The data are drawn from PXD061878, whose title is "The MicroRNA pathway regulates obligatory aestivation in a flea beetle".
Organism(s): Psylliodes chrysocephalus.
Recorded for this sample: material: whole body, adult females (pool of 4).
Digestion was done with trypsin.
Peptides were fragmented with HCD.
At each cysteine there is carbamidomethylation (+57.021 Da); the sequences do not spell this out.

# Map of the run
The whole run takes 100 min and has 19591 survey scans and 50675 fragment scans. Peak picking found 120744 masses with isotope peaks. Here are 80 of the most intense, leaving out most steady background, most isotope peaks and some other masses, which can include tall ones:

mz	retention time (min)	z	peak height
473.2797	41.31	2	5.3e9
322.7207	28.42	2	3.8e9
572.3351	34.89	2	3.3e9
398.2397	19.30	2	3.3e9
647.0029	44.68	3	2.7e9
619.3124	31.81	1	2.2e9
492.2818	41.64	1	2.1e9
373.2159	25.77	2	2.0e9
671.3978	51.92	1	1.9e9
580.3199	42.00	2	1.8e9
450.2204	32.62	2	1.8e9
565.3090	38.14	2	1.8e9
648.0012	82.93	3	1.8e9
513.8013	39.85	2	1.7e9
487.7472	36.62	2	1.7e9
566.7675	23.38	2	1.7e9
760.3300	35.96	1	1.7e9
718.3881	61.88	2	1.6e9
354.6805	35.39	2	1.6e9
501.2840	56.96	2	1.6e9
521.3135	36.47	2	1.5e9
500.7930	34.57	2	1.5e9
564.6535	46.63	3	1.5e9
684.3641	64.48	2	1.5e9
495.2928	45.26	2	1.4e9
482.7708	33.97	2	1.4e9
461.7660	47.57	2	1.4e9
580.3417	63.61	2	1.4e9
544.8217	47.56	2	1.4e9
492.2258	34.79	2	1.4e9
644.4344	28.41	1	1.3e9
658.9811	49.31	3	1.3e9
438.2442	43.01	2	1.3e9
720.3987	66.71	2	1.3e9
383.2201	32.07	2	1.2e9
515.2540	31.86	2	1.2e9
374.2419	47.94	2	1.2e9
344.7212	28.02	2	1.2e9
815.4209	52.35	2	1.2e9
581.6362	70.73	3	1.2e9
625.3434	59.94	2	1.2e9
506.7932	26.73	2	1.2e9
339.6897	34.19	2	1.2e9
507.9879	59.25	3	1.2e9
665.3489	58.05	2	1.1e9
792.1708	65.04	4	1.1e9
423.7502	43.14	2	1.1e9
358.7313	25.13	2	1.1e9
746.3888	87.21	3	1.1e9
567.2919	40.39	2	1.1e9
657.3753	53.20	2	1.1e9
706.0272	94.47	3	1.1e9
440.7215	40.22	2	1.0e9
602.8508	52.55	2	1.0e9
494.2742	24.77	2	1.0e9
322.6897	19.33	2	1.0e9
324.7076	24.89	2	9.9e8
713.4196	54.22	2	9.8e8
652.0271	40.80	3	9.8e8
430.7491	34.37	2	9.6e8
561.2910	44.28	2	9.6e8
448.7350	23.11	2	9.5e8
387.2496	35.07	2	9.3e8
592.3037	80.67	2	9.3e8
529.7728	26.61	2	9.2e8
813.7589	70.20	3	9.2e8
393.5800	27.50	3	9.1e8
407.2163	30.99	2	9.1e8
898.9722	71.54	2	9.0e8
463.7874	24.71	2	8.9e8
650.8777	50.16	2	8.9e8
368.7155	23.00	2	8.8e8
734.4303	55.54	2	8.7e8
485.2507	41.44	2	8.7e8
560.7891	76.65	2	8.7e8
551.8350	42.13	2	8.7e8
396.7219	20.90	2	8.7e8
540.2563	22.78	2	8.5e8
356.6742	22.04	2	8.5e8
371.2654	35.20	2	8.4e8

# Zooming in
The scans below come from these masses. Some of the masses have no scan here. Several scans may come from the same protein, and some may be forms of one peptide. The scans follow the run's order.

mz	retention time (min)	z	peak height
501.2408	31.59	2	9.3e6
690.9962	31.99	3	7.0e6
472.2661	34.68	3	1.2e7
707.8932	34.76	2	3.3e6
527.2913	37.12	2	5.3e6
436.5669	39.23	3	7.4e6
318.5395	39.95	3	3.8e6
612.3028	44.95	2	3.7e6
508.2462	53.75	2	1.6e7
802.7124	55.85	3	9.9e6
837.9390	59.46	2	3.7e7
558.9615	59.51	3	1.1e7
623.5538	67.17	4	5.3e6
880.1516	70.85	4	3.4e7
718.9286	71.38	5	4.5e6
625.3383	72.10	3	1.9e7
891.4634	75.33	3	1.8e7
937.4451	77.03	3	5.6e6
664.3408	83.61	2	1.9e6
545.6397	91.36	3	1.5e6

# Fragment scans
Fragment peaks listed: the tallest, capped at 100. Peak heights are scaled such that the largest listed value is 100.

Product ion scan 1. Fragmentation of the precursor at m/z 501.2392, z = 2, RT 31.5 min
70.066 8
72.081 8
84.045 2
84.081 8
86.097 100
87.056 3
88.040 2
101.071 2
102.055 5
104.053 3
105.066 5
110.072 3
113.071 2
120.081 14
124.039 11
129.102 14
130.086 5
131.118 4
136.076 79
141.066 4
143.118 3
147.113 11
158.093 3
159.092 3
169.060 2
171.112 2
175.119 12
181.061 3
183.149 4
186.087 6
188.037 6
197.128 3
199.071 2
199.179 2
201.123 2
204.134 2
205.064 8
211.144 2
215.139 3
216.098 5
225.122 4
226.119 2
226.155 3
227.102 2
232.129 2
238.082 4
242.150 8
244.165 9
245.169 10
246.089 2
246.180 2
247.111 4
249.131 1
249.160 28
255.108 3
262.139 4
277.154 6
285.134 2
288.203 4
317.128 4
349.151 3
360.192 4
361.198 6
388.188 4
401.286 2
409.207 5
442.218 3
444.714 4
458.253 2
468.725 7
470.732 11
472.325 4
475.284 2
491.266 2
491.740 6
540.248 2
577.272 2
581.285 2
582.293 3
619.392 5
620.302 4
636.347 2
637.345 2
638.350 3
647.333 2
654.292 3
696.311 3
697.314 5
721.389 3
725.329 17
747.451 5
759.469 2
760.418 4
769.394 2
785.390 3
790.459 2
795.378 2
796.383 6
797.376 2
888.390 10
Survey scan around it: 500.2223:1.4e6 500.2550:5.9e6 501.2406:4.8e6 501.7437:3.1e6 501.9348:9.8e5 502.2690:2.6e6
Peaks accounted for: 147.113 = y1 +K | 262.139 = y2 +D | 409.207 = y3 +F | 540.248 = y4 +M | 654.292 = y5 +N | 725.329 = y6 +A | 888.390 = y7 +Y | 277.154 = b2 +IY | 129.102 = y1-H2O | 130.086 = y1-NH3 | 249.160 = a2 | 158.093 = AN-CO internal | 186.087 = AN internal | 246.089 = NM internal | 317.128 = ANM internal | 349.151 = YAN internal | 84.081 = imm K-NH3 | 86.097 = imm L/I | 87.056 = imm N | 88.040 = imm D | 104.053 = imm M | 120.081 = imm F | 136.076 = imm Y
Hits:
- IYANMFDK [high]
Protein: peptidylprolyl isomerase (PSYICH_LOCUS13431, A0A9P0D420)

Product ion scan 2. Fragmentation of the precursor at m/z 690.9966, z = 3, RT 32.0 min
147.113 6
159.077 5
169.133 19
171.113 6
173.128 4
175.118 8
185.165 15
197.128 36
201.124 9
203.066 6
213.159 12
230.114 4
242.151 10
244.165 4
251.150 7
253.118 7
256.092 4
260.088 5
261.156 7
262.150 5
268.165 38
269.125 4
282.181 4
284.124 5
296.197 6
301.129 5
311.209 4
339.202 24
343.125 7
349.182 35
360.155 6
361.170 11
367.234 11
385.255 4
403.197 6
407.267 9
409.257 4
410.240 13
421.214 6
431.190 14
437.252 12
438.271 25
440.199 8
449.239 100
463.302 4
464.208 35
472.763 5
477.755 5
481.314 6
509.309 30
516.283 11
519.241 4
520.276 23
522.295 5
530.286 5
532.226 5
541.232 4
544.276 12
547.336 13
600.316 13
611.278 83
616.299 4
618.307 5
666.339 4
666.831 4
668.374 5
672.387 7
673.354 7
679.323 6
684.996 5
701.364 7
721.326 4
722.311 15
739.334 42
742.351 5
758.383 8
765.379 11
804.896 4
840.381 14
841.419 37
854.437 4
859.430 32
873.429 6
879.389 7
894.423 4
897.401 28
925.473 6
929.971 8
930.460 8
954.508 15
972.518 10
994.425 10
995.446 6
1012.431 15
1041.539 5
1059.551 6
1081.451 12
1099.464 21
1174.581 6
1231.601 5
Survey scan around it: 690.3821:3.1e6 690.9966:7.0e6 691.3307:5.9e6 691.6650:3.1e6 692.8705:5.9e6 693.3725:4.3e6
Peaks accounted for: 175.118 = y1 +R | 262.150 = y2 +S | 349.182 = y3 +S | 464.208 = y4 +D | 611.278 = y5 +F | 739.334 = y6 +Q | 840.381 = y7 +T | 897.401 = y8 +G | 1012.431 = y9 +D | 1099.464 = y10 +S | 201.124 = b2 +VT | 437.252 = b4 +VH | 600.316 = b5 +Y | 701.364 = b6 +T | 758.383 = b7 +G | 859.430 = b8 +T | 972.518 = b9 +L | 1059.551 = b10 +S | 530.286 = b10^2+ | 1174.581 = b11 +D | 1231.601 = b12 +G | 616.299 = b12^2+ | 666.831 = b13^2+ +T | 721.326 = y6-H2O | 722.311 = y6-NH3 | 361.170 = y6-H2O^2+ | 879.389 = y8-H2O | 440.199 = y8-H2O^2+ | 994.425 = y9-H2O | 1081.451 = y10-H2O | 541.232 = y10-H2O^2+ | 282.181 = b3-H2O | 841.419 = b8-H2O | 421.214 = b8-H2O^2+ | 954.508 = b9-H2O | 477.755 = b9-H2O^2+ | 1041.539 = b10-H2O | 173.128 = a2 | 409.257 = a4 | 684.996 = prec-H2O^3+ | 159.077 = TG internal | 203.066 = SD internal | 230.114 = TQ internal | 260.088 = SDG internal | 301.129 = HY internal
Hits:
- VTVHYTGTLSDGTQFDSSR [very high]
Protein: peptidylprolyl isomerase (PSYICH_LOCUS13431, A0A9P0D420)

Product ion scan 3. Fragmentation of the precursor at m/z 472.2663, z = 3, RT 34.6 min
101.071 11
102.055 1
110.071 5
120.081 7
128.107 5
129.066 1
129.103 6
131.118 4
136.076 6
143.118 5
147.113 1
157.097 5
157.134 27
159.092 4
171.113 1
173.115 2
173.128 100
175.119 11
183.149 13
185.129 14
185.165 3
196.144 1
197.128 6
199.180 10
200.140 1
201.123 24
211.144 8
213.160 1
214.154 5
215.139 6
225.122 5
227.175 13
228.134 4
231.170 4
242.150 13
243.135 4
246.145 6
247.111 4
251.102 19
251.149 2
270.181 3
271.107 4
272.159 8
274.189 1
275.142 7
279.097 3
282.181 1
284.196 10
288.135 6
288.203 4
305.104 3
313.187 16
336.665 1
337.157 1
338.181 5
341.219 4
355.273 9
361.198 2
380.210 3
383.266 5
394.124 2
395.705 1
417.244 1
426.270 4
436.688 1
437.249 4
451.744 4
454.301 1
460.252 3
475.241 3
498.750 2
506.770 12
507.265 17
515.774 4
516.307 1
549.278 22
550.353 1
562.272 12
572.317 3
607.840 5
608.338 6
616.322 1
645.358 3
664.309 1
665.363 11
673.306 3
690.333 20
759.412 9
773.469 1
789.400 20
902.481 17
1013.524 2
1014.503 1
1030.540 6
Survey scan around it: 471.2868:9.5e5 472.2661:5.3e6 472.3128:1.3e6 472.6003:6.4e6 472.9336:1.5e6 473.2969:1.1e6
Peaks accounted for: 175.119 = y1 +R | 338.181 = y2 +Y | 475.241 = y3 +H | 562.272 = y4 +S | 690.333 = y5 +Q | 789.400 = y6 +V | 902.481 = y7 +L | 451.744 = y7^2+ | 1030.540 = y8 +Q | 515.774 = y8^2+ | 572.317 = y9^2+ +L | 607.840 = y10^2+ +A | 201.123 = b2 +SI | 272.159 = b3 +A | 673.306 = y5-NH3 | 336.665 = y5-H2O^2+ | 337.157 = y5-NH3^2+ | 1013.524 = y8-NH3 | 506.770 = y8-H2O^2+ | 507.265 = y8-NH3^2+ | 173.128 = a2 | 157.134 = IA-CO internal | 185.129 = IA internal | 185.165 = LV-CO internal | 200.140 = VQ-CO internal | 213.160 = LV internal | 214.154 = LQ-CO internal | 228.134 = VQ internal | 242.150 = LQ internal | 313.187 = ALQ internal | 341.219 = QLV internal | 426.270 = IALQ internal | 454.301 = LQLV internal | 101.071 = imm Q | 110.071 = imm H | 136.076 = imm Y | 608.338 = y10^2+ M+1
Hits:
- SIALQLVQSHYR [very high]
Protein: Uncharacterized protein (PSYICH_LOCUS4432, A0A9P0GA08)

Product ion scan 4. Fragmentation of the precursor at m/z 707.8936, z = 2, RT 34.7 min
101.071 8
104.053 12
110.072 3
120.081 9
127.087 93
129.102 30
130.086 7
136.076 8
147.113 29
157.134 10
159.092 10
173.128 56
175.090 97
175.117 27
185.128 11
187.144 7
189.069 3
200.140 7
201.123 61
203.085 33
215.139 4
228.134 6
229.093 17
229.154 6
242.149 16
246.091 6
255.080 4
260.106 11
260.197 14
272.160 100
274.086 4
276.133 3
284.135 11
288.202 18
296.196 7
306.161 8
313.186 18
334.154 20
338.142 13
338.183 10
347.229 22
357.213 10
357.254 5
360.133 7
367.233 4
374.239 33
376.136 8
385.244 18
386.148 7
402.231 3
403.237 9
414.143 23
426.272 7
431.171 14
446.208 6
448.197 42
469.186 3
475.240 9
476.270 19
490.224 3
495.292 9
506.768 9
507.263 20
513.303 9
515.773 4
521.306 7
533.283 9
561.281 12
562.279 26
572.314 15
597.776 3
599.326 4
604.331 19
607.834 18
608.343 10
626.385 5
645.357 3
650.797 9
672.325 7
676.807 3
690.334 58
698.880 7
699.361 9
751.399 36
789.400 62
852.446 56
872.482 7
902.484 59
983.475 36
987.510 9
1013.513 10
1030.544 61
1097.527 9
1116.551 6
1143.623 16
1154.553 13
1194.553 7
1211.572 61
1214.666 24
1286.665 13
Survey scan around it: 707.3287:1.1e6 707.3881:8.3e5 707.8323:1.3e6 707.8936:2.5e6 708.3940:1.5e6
The same neutral mass as scan 3, in a different charge state and at about the same time. Shared peaks include scan 3's y4, y5, y6, y7, y8, y8^2+, y9^2+ and y10^2+.
Peaks accounted for: 175.117 = y1 +R | 338.183 = y2 +Y | 475.240 = y3 +H | 562.279 = y4 +S | 690.334 = y5 +Q | 789.400 = y6 +V | 902.484 = y7 +L | 1030.544 = y8 +Q | 515.773 = y8^2+ | 1143.623 = y9 +L | 572.314 = y9^2+ | 1214.666 = y10 +A | 607.834 = y10^2+ | 201.123 = b2 +SI | 272.160 = b3 +A | 385.244 = b4 +L | 513.303 = b5 +Q | 626.385 = b6 +L | 672.325 = y5-H2O | 1013.513 = y8-NH3 | 506.768 = y8-H2O^2+ | 507.263 = y8-NH3^2+ | 599.326 = y10-NH3^2+ | 367.233 = b4-H2O | 495.292 = b5-H2O | 173.128 = a2 | 698.880 = prec-H2O^2+ | 313.186 = ALQ internal | 426.272 = IALQ internal | 101.071 = imm Q | 110.072 = imm H | 136.076 = imm Y
Hits:
- SIALQLVQSHYR [very high]
Protein: Uncharacterized protein (PSYICH_LOCUS4432, A0A9P0GA08)

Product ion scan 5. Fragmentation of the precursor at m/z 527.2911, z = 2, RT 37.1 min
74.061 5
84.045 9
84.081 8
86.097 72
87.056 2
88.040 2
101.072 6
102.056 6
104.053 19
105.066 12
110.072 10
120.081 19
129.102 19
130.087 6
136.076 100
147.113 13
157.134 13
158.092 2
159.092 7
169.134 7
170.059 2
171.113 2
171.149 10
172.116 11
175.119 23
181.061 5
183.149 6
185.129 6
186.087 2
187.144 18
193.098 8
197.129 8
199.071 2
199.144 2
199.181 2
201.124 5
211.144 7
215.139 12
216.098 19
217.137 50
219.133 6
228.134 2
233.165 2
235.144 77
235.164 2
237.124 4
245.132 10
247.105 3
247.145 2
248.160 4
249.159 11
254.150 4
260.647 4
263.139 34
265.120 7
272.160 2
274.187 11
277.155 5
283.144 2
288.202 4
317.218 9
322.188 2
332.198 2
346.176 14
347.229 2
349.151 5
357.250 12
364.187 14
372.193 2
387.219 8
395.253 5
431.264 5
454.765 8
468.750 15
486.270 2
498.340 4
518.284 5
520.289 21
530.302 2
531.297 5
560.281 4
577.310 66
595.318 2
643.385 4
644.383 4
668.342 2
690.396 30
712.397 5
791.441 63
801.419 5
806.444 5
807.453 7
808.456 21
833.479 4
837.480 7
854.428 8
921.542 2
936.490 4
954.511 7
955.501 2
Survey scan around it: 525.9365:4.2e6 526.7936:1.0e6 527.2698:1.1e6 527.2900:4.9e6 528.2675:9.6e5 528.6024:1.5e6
Peaks accounted for: 175.119 = y1 +R | 322.188 = y2 +F | 520.289 = y4 +PT | 260.647 = y4^2+ | 577.310 = y5 +G | 690.396 = y6 +L | 791.441 = y7 +T | 954.511 = y8 +Y | 263.139 = b2 +VY | 364.187 = b3 +T | 158.092 = y1-NH3 | 560.281 = y5-NH3 | 387.219 = y7-H2O^2+ | 936.490 = y8-H2O | 468.750 = y8-H2O^2+ | 245.132 = b2-H2O | 346.176 = b3-H2O | 235.144 = a2 | 518.284 = prec-H2O^2+ | 171.113 = LG internal | 187.144 = TL-CO internal | 197.129 = TL-H2O internal | 215.139 = TL internal | 237.124 = YT-CO internal | 254.150 = TLG-H2O internal | 265.120 = YT internal | 272.160 = TLG internal | 74.061 = imm T | 86.097 = imm L/I | 120.081 = imm F | 136.076 = imm Y
Hits:
- VYTLGPTFR [very high]
Protein: asparagine--tRNA ligase (PSYICH_LOCUS5923, A0A9P0CRH5)

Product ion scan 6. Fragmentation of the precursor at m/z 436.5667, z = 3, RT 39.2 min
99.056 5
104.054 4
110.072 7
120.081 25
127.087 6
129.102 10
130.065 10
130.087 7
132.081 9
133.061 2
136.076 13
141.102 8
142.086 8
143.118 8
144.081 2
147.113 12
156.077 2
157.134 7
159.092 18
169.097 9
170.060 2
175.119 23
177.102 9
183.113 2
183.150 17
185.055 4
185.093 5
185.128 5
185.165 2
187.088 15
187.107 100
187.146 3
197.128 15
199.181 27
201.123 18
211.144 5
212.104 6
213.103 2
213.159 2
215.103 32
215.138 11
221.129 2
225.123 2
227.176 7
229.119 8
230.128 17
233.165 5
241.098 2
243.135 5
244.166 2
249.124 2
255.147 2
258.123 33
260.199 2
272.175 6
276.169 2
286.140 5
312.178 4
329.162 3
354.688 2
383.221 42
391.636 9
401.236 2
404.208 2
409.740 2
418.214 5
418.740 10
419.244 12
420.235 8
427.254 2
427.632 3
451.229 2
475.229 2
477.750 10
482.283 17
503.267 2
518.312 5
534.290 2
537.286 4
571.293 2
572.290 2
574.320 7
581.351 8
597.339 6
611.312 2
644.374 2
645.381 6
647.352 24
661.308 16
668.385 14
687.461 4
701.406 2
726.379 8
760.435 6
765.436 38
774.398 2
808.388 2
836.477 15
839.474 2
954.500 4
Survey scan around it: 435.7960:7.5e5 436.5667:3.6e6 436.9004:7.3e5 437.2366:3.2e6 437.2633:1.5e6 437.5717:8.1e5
Peaks accounted for: 175.119 = y1 +R | 312.178 = y2 +H | 482.283 = y4 +GL | 581.351 = y5 +V | 668.385 = y6 +S | 765.436 = y7 +P | 383.221 = y7^2+ | 836.477 = y8 +A | 418.740 = y8^2+ | 215.103 = b2 +DV | 286.140 = b3 +A | 409.740 = y8-H2O^2+ | 503.267 = y9-NH3^2+ | 187.107 = a2 | 329.162 = AWA internal | 110.072 = imm H | 159.092 = imm W
Hits:
- DVAWAPSVGLHR [very high]
Protein: Protein SEC13 homolog (PSYICH_LOCUS279, A0A9P0G2V7)

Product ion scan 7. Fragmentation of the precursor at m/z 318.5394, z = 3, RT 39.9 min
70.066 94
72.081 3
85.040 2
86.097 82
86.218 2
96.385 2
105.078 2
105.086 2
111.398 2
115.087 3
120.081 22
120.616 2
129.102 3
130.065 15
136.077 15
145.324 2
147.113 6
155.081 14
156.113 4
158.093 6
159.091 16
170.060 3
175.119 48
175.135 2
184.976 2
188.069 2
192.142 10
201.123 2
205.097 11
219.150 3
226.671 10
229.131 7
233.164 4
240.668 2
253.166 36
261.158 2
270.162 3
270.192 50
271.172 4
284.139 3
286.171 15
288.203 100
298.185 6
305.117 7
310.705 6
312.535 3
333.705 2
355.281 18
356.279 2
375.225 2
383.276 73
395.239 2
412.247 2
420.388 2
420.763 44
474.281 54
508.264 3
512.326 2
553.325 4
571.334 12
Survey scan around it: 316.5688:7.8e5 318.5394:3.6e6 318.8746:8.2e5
Peaks accounted for: 175.119 = y1 +R | 288.203 = y2 +I | 474.281 = y3 +W | 571.334 = y4 +P | 286.171 = y4^2+ | 420.763 = y6^2+ +RL | 270.192 = b2 +IR | 383.276 = b3 +L | 192.142 = b3^2+ | 240.668 = b4^2+ +P | 333.705 = b5^2+ +W | 158.093 = y1-NH3 | 229.131 = y3-NH3^2+ | 553.325 = y4-H2O | 412.247 = y6-NH3^2+ | 253.166 = b2-NH3 | 355.281 = a3 | 312.535 = prec-H2O^3+ | 284.139 = PW internal | 70.066 = imm P | 86.097 = imm L/I | 159.091 = imm W
Hits:
- IRLPWIR [very high]
Protein: Ubiquinone biosynthesis O-methyltransferase, mitochondrial (coq3, A0A9P0GHU6)

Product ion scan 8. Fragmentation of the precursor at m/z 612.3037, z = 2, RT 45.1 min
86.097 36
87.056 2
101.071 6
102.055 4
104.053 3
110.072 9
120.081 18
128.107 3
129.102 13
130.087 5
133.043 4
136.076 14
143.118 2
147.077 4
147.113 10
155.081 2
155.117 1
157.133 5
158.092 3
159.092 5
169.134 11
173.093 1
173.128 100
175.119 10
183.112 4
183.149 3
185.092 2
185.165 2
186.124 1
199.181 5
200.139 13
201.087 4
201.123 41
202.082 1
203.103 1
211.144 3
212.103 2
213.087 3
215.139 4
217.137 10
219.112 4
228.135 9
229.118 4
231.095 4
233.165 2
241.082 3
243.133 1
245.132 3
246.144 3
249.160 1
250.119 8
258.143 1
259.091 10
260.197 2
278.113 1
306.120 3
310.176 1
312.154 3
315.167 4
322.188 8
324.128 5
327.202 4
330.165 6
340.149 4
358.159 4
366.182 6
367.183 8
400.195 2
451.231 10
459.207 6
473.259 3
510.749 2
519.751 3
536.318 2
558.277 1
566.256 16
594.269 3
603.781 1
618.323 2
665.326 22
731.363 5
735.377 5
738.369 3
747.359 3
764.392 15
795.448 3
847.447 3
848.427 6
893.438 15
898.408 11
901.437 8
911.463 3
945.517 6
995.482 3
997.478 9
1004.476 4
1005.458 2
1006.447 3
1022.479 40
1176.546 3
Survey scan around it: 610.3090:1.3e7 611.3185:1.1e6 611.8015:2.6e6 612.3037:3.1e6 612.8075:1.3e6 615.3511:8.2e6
Peaks accounted for: 175.119 = y1 +R | 322.188 = y2 +F | 451.231 = y3 +E | 566.256 = y4 +D | 665.326 = y5 +V | 764.392 = y6 +V | 893.438 = y7 +E | 1022.479 = y8 +E | 201.123 = b2 +TV | 330.165 = b3 +E | 459.207 = b4 +E | 558.277 = b5 +V | 158.092 = y1-NH3 | 1004.476 = y8-H2O | 1005.458 = y8-NH3 | 183.112 = b2-H2O | 312.154 = b3-H2O | 173.128 = a2 | 229.118 = VE internal | 231.095 = EE-CO internal | 241.082 = EE-H2O internal | 259.091 = EE internal | 340.149 = VEE-H2O internal | 358.159 = VEE internal | 102.055 = imm E | 120.081 = imm F
Hits:
- TVEEVVDEFR picked at isotope +1 [very high]
Protein: Uncharacterized protein (PSYICH_LOCUS4432, A0A9P0GA08)

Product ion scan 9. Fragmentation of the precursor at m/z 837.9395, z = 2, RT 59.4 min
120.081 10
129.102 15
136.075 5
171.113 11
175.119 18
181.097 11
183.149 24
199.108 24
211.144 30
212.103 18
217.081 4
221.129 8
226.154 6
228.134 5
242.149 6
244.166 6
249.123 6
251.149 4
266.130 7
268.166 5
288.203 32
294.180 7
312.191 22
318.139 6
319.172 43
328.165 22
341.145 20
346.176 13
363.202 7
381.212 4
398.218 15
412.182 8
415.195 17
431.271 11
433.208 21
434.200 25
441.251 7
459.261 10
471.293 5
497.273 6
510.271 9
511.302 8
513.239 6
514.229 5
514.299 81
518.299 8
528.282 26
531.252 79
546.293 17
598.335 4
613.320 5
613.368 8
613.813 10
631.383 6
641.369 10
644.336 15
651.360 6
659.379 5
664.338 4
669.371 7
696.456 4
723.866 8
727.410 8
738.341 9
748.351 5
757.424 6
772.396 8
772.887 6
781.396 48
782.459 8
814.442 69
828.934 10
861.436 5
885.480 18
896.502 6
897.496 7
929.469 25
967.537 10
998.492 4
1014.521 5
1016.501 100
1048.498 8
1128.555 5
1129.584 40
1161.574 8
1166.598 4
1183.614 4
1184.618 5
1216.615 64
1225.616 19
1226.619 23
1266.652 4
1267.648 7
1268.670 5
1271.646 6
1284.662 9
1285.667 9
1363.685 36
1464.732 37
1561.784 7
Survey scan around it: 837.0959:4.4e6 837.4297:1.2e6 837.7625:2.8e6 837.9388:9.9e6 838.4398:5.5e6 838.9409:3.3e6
Peaks accounted for: 175.119 = y1 +R | 288.203 = y2 +I | 514.299 = y4 +PE | 613.368 = y5 +V | 727.410 = y6 +N | 814.442 = y7 +S | 929.469 = y8 +D | 1016.501 = y9 +S | 1129.584 = y10 +I | 1216.615 = y11 +S | 1363.685 = y12 +F | 1464.732 = y13 +T | 1561.784 = y14 +P | 781.396 = y14^2+ | 211.144 = b2 +IP | 312.191 = b3 +T | 459.261 = b4 +F | 546.293 = b5 +S | 659.379 = b6 +I | 861.436 = b8 +SD | 1161.574 = b11 +SNV | 497.273 = y4-NH3 | 998.492 = y9-H2O | 723.866 = y13-H2O^2+ | 772.396 = y14-H2O^2+ | 772.887 = y14-NH3^2+ | 294.180 = b3-H2O | 441.251 = b4-H2O | 528.282 = b5-H2O | 641.369 = b6-H2O | 183.149 = a2 | 518.299 = a5 | 631.383 = a6 | 828.934 = prec-H2O^2+ | 171.113 = PT-CO internal | 181.097 = PT-H2O internal | 199.108 = PT internal | 221.129 = TF-CO internal | 249.123 = TF internal | 328.165 = PTF-H2O internal | 346.176 = PTF internal | 433.208 = PTFS internal | 120.081 = imm F
Hits:
- IPTFSISDSNVPEIR [very high]
Protein: Uncharacterized protein (PSYICH_LOCUS10589, A0A9P0D3H4)

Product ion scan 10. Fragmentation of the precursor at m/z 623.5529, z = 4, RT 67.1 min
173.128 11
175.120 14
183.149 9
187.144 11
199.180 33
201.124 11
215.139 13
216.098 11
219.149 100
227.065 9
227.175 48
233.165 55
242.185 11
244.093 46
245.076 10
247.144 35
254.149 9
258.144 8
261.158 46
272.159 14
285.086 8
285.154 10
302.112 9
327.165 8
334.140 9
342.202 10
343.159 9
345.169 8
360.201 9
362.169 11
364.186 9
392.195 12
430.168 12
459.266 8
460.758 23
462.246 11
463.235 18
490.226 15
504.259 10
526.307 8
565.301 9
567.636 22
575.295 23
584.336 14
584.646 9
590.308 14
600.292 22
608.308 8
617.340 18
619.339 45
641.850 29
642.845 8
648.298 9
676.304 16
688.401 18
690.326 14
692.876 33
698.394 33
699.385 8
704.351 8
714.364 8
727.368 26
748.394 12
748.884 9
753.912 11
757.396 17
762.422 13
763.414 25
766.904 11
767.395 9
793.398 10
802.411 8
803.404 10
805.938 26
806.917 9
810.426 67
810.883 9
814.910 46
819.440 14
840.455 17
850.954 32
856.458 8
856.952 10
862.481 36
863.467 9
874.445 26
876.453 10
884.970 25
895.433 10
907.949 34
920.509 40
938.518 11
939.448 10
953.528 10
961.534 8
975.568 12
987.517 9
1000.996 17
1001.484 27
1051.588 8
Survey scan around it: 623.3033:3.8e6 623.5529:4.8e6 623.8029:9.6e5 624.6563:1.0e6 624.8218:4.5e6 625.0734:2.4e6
Peaks accounted for: 261.158 = y2 +NK | 392.195 = y3 +M | 463.235 = y4 +A | 600.292 = y5 +H | 810.426 = y7 +PL | 938.518 = y8 +K | 1051.588 = y9 +L | 526.307 = y9^2+ | 619.339 = y11^2+ +GE | 692.876 = y12^2+ +F | 462.246 = y12^3+ | 757.396 = y13^2+ +E | 814.910 = y14^2+ +D | 907.949 = y15^2+ +W | 1000.996 = y16^2+ +W | 247.144 = b2 +FV | 362.169 = b3 +D | 490.226 = b4 +Q | 676.304 = b5 +W | 793.398 = y7-NH3 | 748.394 = y13-H2O^2+ | 748.884 = y13-NH3^2+ | 219.149 = a2 | 334.140 = EFG internal | 343.159 = VDQ internal | 430.168 = DQW internal
Hits:
- FVDQWWDEFGELKPLHAMNK picked at isotope +1 [very high]
Protein: Ubiquinone biosynthesis O-methyltransferase, mitochondrial (coq3, A0A9P0GHU6)

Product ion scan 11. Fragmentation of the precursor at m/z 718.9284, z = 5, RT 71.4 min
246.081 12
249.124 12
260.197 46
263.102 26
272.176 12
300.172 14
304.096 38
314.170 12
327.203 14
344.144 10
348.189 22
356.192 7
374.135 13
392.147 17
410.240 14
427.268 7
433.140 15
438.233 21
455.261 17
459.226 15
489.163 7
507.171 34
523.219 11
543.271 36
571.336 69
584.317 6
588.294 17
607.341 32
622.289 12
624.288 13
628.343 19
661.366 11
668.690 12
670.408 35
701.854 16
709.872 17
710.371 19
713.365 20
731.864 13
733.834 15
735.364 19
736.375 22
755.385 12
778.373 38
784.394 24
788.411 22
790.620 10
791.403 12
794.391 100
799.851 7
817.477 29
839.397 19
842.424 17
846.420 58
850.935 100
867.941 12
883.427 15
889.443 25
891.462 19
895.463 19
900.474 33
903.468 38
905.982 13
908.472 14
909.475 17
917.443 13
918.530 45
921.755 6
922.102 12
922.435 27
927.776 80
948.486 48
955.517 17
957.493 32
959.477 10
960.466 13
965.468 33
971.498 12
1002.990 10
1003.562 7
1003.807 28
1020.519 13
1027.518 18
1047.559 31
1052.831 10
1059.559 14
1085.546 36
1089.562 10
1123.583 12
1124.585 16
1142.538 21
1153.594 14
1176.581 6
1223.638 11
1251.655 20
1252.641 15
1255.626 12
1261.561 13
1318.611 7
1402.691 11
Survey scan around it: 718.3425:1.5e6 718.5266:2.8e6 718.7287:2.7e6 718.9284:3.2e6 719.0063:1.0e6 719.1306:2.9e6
Peaks accounted for: 260.197 = y2 +LK | 778.373 = y7 | 891.462 = y8 +I | 948.486 = y9 +G | 1085.546 = y10 +H | 543.271 = y10^2+ | 731.864 = y13^2+ +FMV | 788.411 = y14^2+ +L | 1020.519 = y18^2+ | 755.385 = y20^3+ +SH | 784.394 = y21^3+ +S | 846.420 = y23^3+ +GE | 889.443 = y24^3+ +E | 927.776 = y25^3+ +D | 965.468 = y26^3+ +I | 1003.807 = y27^3+ +D | 1052.831 = y28^3+ +F | 304.096 = b3 +GMD | 433.140 = b4 +E | 1123.583 = y20-H2O^2+ | 344.144 = DID internal | 374.135 = DEF-H2O internal | 392.147 = DEF internal | 507.171 = DEFD internal
Hits:
- GMDEFDIDEGESSHVDHILFMVHGIGSVCDLK picked at isotope +2 [very high]
Protein: Uncharacterized protein (PSYICH_LOCUS4432, A0A9P0GA08)

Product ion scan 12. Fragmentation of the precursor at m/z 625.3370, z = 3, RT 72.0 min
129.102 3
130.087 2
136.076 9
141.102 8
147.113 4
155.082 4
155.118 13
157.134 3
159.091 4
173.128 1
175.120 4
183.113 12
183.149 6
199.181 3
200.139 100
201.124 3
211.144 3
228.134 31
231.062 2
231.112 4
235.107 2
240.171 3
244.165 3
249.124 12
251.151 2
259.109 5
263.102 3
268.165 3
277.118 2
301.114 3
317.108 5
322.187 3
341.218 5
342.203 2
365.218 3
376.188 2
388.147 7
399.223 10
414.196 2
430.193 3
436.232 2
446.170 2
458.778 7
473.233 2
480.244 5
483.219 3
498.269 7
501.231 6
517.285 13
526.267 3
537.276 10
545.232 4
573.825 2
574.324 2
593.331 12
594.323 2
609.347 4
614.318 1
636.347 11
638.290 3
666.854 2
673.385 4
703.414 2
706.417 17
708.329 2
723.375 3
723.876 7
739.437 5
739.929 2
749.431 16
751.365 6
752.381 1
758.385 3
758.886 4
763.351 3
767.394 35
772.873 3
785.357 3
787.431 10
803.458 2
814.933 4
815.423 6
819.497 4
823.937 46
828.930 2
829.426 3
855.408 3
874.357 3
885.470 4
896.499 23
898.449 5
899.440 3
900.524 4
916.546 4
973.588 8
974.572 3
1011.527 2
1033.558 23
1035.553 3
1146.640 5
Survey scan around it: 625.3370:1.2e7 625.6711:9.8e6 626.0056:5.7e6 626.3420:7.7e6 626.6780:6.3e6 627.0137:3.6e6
Peaks accounted for: 175.120 = y1 +R | 322.187 = y2 +F | 436.232 = y3 +N | 537.276 = y4 +T | 636.347 = y5 +V | 749.431 = y6 +L | 896.499 = y7 +F | 1033.558 = y8 +H | 517.285 = y8^2+ | 1146.640 = y9 +L | 573.825 = y9^2+ | 609.347 = y10^2+ +A | 666.854 = y11^2+ +D | 723.876 = y12^2+ +N | 767.394 = y13^2+ +S | 823.937 = y14^2+ +I | 228.134 = b2 +NI | 341.218 = b3 +I | 758.385 = y13-H2O^2+ | 758.886 = y13-NH3^2+ | 814.933 = y14-H2O^2+ | 815.423 = y14-NH3^2+ | 200.139 = a2 | 173.128 = IS-CO internal | 183.113 = IS-H2O internal | 201.124 = IS internal | 251.151 = LH internal | 301.114 = NDA internal | 317.108 = SND internal | 388.147 = SNDA internal | 414.196 = NDAL internal | 430.193 = ISND internal | 574.324 = y9^2+ M+1
Hits:
- NIISNDALHFLVTNFR [very high]
Protein: Uncharacterized protein (PSYICH_LOCUS13493, A0A9P0D430)

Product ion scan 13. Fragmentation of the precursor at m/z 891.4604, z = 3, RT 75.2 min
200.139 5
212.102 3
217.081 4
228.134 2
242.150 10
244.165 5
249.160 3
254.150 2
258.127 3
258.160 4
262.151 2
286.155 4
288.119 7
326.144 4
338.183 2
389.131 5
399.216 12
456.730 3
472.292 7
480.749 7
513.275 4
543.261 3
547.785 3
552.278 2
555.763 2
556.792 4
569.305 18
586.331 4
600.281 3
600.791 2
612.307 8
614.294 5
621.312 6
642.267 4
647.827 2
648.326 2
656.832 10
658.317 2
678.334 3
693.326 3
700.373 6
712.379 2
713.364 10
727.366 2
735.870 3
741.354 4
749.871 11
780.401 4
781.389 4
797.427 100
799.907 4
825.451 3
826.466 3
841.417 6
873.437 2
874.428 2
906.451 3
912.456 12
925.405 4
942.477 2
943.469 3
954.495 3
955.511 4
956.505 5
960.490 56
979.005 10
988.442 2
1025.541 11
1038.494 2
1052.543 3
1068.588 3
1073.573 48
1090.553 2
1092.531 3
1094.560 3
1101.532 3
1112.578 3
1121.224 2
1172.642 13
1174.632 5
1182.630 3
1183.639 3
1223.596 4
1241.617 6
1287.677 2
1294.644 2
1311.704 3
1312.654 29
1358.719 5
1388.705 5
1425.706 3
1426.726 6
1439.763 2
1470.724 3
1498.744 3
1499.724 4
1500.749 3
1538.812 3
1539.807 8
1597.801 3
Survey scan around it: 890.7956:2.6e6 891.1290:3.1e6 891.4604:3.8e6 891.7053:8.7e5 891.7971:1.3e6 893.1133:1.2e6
Peaks accounted for: 262.151 = y2 +SR | 472.292 = y4 +PL | 586.331 = y5 +N | 700.373 = y6 +N | 797.427 = y7 +P | 399.216 = y7^2+ | 960.490 = y8 +Y | 480.749 = y8^2+ | 1073.573 = y9 +L | 1172.642 = y10 +V | 1358.719 = y11 +W | 543.261 = b4 | 614.294 = b5 +A | 713.364 = b6 +V | 841.417 = b7 +Q | 912.456 = b8 +A | 456.730 = b8^2+ | 1025.541 = b9 +L | 513.275 = b9^2+ | 1112.578 = b10 +S | 556.792 = b10^2+ | 1241.617 = b11 +E | 621.312 = b11^2+ | 1312.654 = b12 +A | 656.832 = b12^2+ | 1498.744 = b13 +W | 749.871 = b13^2+ | 1597.801 = b14 +V | 228.134 = y4-NH3^2+ | 569.305 = y5-NH3 | 780.401 = y7-NH3 | 942.477 = y8-H2O | 943.469 = y8-NH3 | 1094.560 = b10-H2O | 547.785 = b10-H2O^2+ | 1223.596 = b11-H2O | 612.307 = b11-H2O^2+ | 1294.644 = b12-H2O | 647.827 = b12-H2O^2+ | 741.354 = b13-NH3^2+ | 212.102 = PN internal | 217.081 = SE internal | 258.160 = WV-CO internal | 286.155 = WV internal | 288.119 = SEA internal | 326.144 = PNN internal | 648.326 = b12-H2O^2+ M+1
Hits:
- YELHAVQALSEAWVLYPNNPLSR picked at isotope +2 [very high]
Protein: Uncharacterized protein (PSYICH_LOCUS10589, A0A9P0D3H4)

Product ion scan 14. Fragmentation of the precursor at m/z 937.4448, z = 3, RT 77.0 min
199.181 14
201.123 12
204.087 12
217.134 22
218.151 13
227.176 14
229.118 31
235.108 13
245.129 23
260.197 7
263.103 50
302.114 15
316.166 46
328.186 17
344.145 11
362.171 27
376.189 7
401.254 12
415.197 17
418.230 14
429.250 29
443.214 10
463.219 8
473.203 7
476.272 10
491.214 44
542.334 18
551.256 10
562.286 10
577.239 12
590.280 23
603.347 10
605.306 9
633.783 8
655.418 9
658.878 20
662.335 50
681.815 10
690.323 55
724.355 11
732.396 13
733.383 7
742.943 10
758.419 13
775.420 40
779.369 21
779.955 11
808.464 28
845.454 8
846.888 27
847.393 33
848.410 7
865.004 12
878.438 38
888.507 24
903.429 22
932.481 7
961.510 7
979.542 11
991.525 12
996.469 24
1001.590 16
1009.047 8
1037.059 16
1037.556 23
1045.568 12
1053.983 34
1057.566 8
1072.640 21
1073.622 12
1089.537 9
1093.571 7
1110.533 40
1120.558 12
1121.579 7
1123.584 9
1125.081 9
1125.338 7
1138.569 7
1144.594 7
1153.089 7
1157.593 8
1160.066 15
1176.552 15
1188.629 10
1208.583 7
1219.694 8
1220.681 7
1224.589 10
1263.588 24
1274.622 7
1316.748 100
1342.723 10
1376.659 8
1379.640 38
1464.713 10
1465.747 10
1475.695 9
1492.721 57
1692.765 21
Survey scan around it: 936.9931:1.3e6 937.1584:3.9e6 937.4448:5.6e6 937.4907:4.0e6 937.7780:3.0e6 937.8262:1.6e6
Peaks accounted for: 218.151 = y2 +AK | 418.230 = y4 +AE | 603.347 = y6 +GK | 732.396 = y7 +E | 1176.552 = y11 | 1263.588 = y12 +S | 1376.659 = y13 +L | 1692.765 = y16 +SND | 846.888 = y16^2+ | 903.429 = y17^2+ +I | 996.469 = y18^2+ +W | 1053.983 = y19^2+ +D | 1110.533 = y20^2+ +I | 1160.066 = y21^2+ +V | 1224.589 = y22^2+ +E | 263.103 = b2 +FD | 362.171 = b3 +V | 491.214 = b4 +E | 590.280 = b5 +V | 201.123 = y2-NH3 | 473.203 = b4-H2O | 235.108 = a2 | 463.219 = a4 | 562.286 = a5 | 328.186 = VEV internal | 344.145 = DVE internal | 415.197 = IDW internal | 443.214 = DVEV internal | 847.393 = y16^2+ M+1
Hits:
- FDVEVIDWISNDLSSNQDEGKAEAK picked at isotope +1 [very high]
Protein: peptidylprolyl isomerase (PSYICH_LOCUS13431, A0A9P0D420)

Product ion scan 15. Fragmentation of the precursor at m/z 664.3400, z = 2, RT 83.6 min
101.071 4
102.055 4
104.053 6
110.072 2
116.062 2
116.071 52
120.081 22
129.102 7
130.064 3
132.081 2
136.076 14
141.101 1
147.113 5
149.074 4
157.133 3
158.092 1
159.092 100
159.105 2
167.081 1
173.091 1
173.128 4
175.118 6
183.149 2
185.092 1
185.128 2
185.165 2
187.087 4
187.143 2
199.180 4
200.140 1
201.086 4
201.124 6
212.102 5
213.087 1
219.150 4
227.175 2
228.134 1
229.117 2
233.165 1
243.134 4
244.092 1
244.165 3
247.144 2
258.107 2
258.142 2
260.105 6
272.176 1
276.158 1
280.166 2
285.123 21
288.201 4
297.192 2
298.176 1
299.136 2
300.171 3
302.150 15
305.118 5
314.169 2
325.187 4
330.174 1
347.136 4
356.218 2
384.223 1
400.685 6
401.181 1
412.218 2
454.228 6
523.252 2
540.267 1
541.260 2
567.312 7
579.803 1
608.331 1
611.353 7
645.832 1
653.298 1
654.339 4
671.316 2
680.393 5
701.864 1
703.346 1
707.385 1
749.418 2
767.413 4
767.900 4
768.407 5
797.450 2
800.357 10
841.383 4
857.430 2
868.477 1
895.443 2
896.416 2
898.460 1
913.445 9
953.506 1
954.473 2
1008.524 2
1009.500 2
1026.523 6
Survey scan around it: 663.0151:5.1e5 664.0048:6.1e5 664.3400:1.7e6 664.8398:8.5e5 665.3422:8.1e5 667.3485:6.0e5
Peaks accounted for: 116.071 = y1 +P | 302.150 = y2 +W | 260.105 = b2 +MQ | 347.136 = b3 +S | 671.316 = b6 +PNI | 800.357 = b7 +E | 913.445 = b8 +L | 1026.523 = b9 +L | 653.298 = b6-H2O | 895.443 = b8-H2O | 896.416 = b8-NH3 | 1008.524 = b9-H2O | 1009.500 = b9-NH3 | 167.081 = SP-H2O internal | 185.092 = SP internal | 199.180 = LL-CO internal | 200.140 = NI-CO internal | 212.102 = PN internal | 227.175 = LL internal | 228.134 = NI internal | 243.134 = IE internal | 272.176 = LW-CO internal | 299.136 = SPN internal | 300.171 = LW internal | 325.187 = PNI internal | 356.218 = IEL internal | 412.218 = SPNI internal | 454.228 = PNIE internal | 567.312 = PNIEL internal | 680.393 = PNIELL internal | 101.071 = imm Q | 102.055 = imm E | 104.053 = imm M | 159.092 = imm W
Hits:
- MQSPNIELLWP [high]
Protein: Uncharacterized protein (PSYICH_LOCUS4365, A0A9P0CQA5)

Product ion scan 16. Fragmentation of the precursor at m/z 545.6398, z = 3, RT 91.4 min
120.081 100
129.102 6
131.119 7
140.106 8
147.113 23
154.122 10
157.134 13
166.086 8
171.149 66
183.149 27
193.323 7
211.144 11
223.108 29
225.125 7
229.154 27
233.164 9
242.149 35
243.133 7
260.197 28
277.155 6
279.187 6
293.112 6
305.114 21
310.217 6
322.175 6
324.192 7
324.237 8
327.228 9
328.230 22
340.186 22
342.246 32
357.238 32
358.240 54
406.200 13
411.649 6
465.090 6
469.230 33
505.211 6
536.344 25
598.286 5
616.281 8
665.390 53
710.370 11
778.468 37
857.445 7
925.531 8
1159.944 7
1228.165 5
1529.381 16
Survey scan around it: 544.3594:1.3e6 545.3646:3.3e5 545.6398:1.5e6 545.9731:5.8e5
Peaks accounted for: 147.113 = y1 +K | 260.197 = y2 +L | 536.344 = y4 +YI | 665.390 = y5 +E | 778.468 = y6 +I | 925.531 = y7 +F | 242.149 = b2 +IQ | 710.370 = b6 | 857.445 = b7 +F | 129.102 = y1-H2O | 324.192 = y5-H2O^2+ | 225.125 = b2-NH3 | 322.175 = b3-NH3 | 340.186 = PLE internal | 406.200 = IEY internal | 469.230 = PLEE internal | 120.081 = imm F
Hits:
- IQPLEEFIEYILK [very high]
Protein: Uncharacterized protein (PSYICH_LOCUS13493, A0A9P0D430)

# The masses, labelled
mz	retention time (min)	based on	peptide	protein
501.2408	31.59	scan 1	IYANMFDK	peptidylprolyl isomerase (A0A9P0D420)
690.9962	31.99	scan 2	VTVHYTGTLSDGTQFDSSR	peptidylprolyl isomerase (A0A9P0D420)
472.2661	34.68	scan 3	SIALQLVQSHYR	Uncharacterized protein (A0A9P0GA08)
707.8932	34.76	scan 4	SIALQLVQSHYR	Uncharacterized protein (A0A9P0GA08)
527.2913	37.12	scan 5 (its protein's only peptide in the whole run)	VYTLGPTFR	asparagine--tRNA ligase (A0A9P0CRH5) (rests on one peptide)
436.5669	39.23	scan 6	DVAWAPSVGLHR	Protein SEC13 homolog (A0A9P0G2V7)
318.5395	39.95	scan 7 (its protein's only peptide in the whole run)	IRLPWIR	coq3 (rests on one peptide)
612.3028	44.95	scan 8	TVEEVVDEFR picked at isotope +1	Uncharacterized protein (A0A9P0GA08)
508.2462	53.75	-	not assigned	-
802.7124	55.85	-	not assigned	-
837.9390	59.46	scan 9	IPTFSISDSNVPEIR	Uncharacterized protein (A0A9P0D3H4)
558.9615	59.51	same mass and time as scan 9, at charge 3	IPTFSISDSNVPEIR	Uncharacterized protein (A0A9P0D3H4)
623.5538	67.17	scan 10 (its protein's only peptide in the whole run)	FVDQWWDEFGELKPLHAMNK picked at isotope +1	coq3 (rests on one peptide)
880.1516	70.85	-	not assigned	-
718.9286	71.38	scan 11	GMDEFDIDEGESSHVDHILFMVHGIGSVCDLK picked at isotope +2	Uncharacterized protein (A0A9P0GA08)
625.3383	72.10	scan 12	NIISNDALHFLVTNFR	Uncharacterized protein (A0A9P0D430)
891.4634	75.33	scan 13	YELHAVQALSEAWVLYPNNPLSR picked at isotope +2	Uncharacterized protein (A0A9P0D3H4)
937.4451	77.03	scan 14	FDVEVIDWISNDLSSNQDEGKAEAK picked at isotope +1	peptidylprolyl isomerase (A0A9P0D420)
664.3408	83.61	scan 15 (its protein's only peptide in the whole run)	MQSPNIELLWP	Uncharacterized protein (A0A9P0CQA5) (rests on one peptide)
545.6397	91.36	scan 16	IQPLEEFIEYILK	Uncharacterized protein (A0A9P0D430)

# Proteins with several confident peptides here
- Scans 1, 2 and 14: 3 peptides of peptidylprolyl isomerase (PSYICH_LOCUS13431, A0A9P0D420). These scans cover residues 41-59, 118-142 and 533-540 of its 597 residues.
- Scans 3, 4, 8 and 11: 3 peptides of Uncharacterized protein (PSYICH_LOCUS4432, A0A9P0GA08). These scans cover residues 540-571 and 574-595 of its 1023 residues.
- Scans 7 and 10: 2 peptides of Ubiquinone biosynthesis O-methyltransferase, mitochondrial (coq3, A0A9P0GHU6). These scans cover residues 31-57 of its 260 residues.
- Scans 9 and 13: 2 peptides of Uncharacterized protein (PSYICH_LOCUS10589, A0A9P0D3H4). These scans cover residues 21-58 of its 111 residues.
- Scans 12 and 16: 2 peptides of Uncharacterized protein (PSYICH_LOCUS13493, A0A9P0D430). These scans cover residues 16-31 and 84-96 of its 132 residues.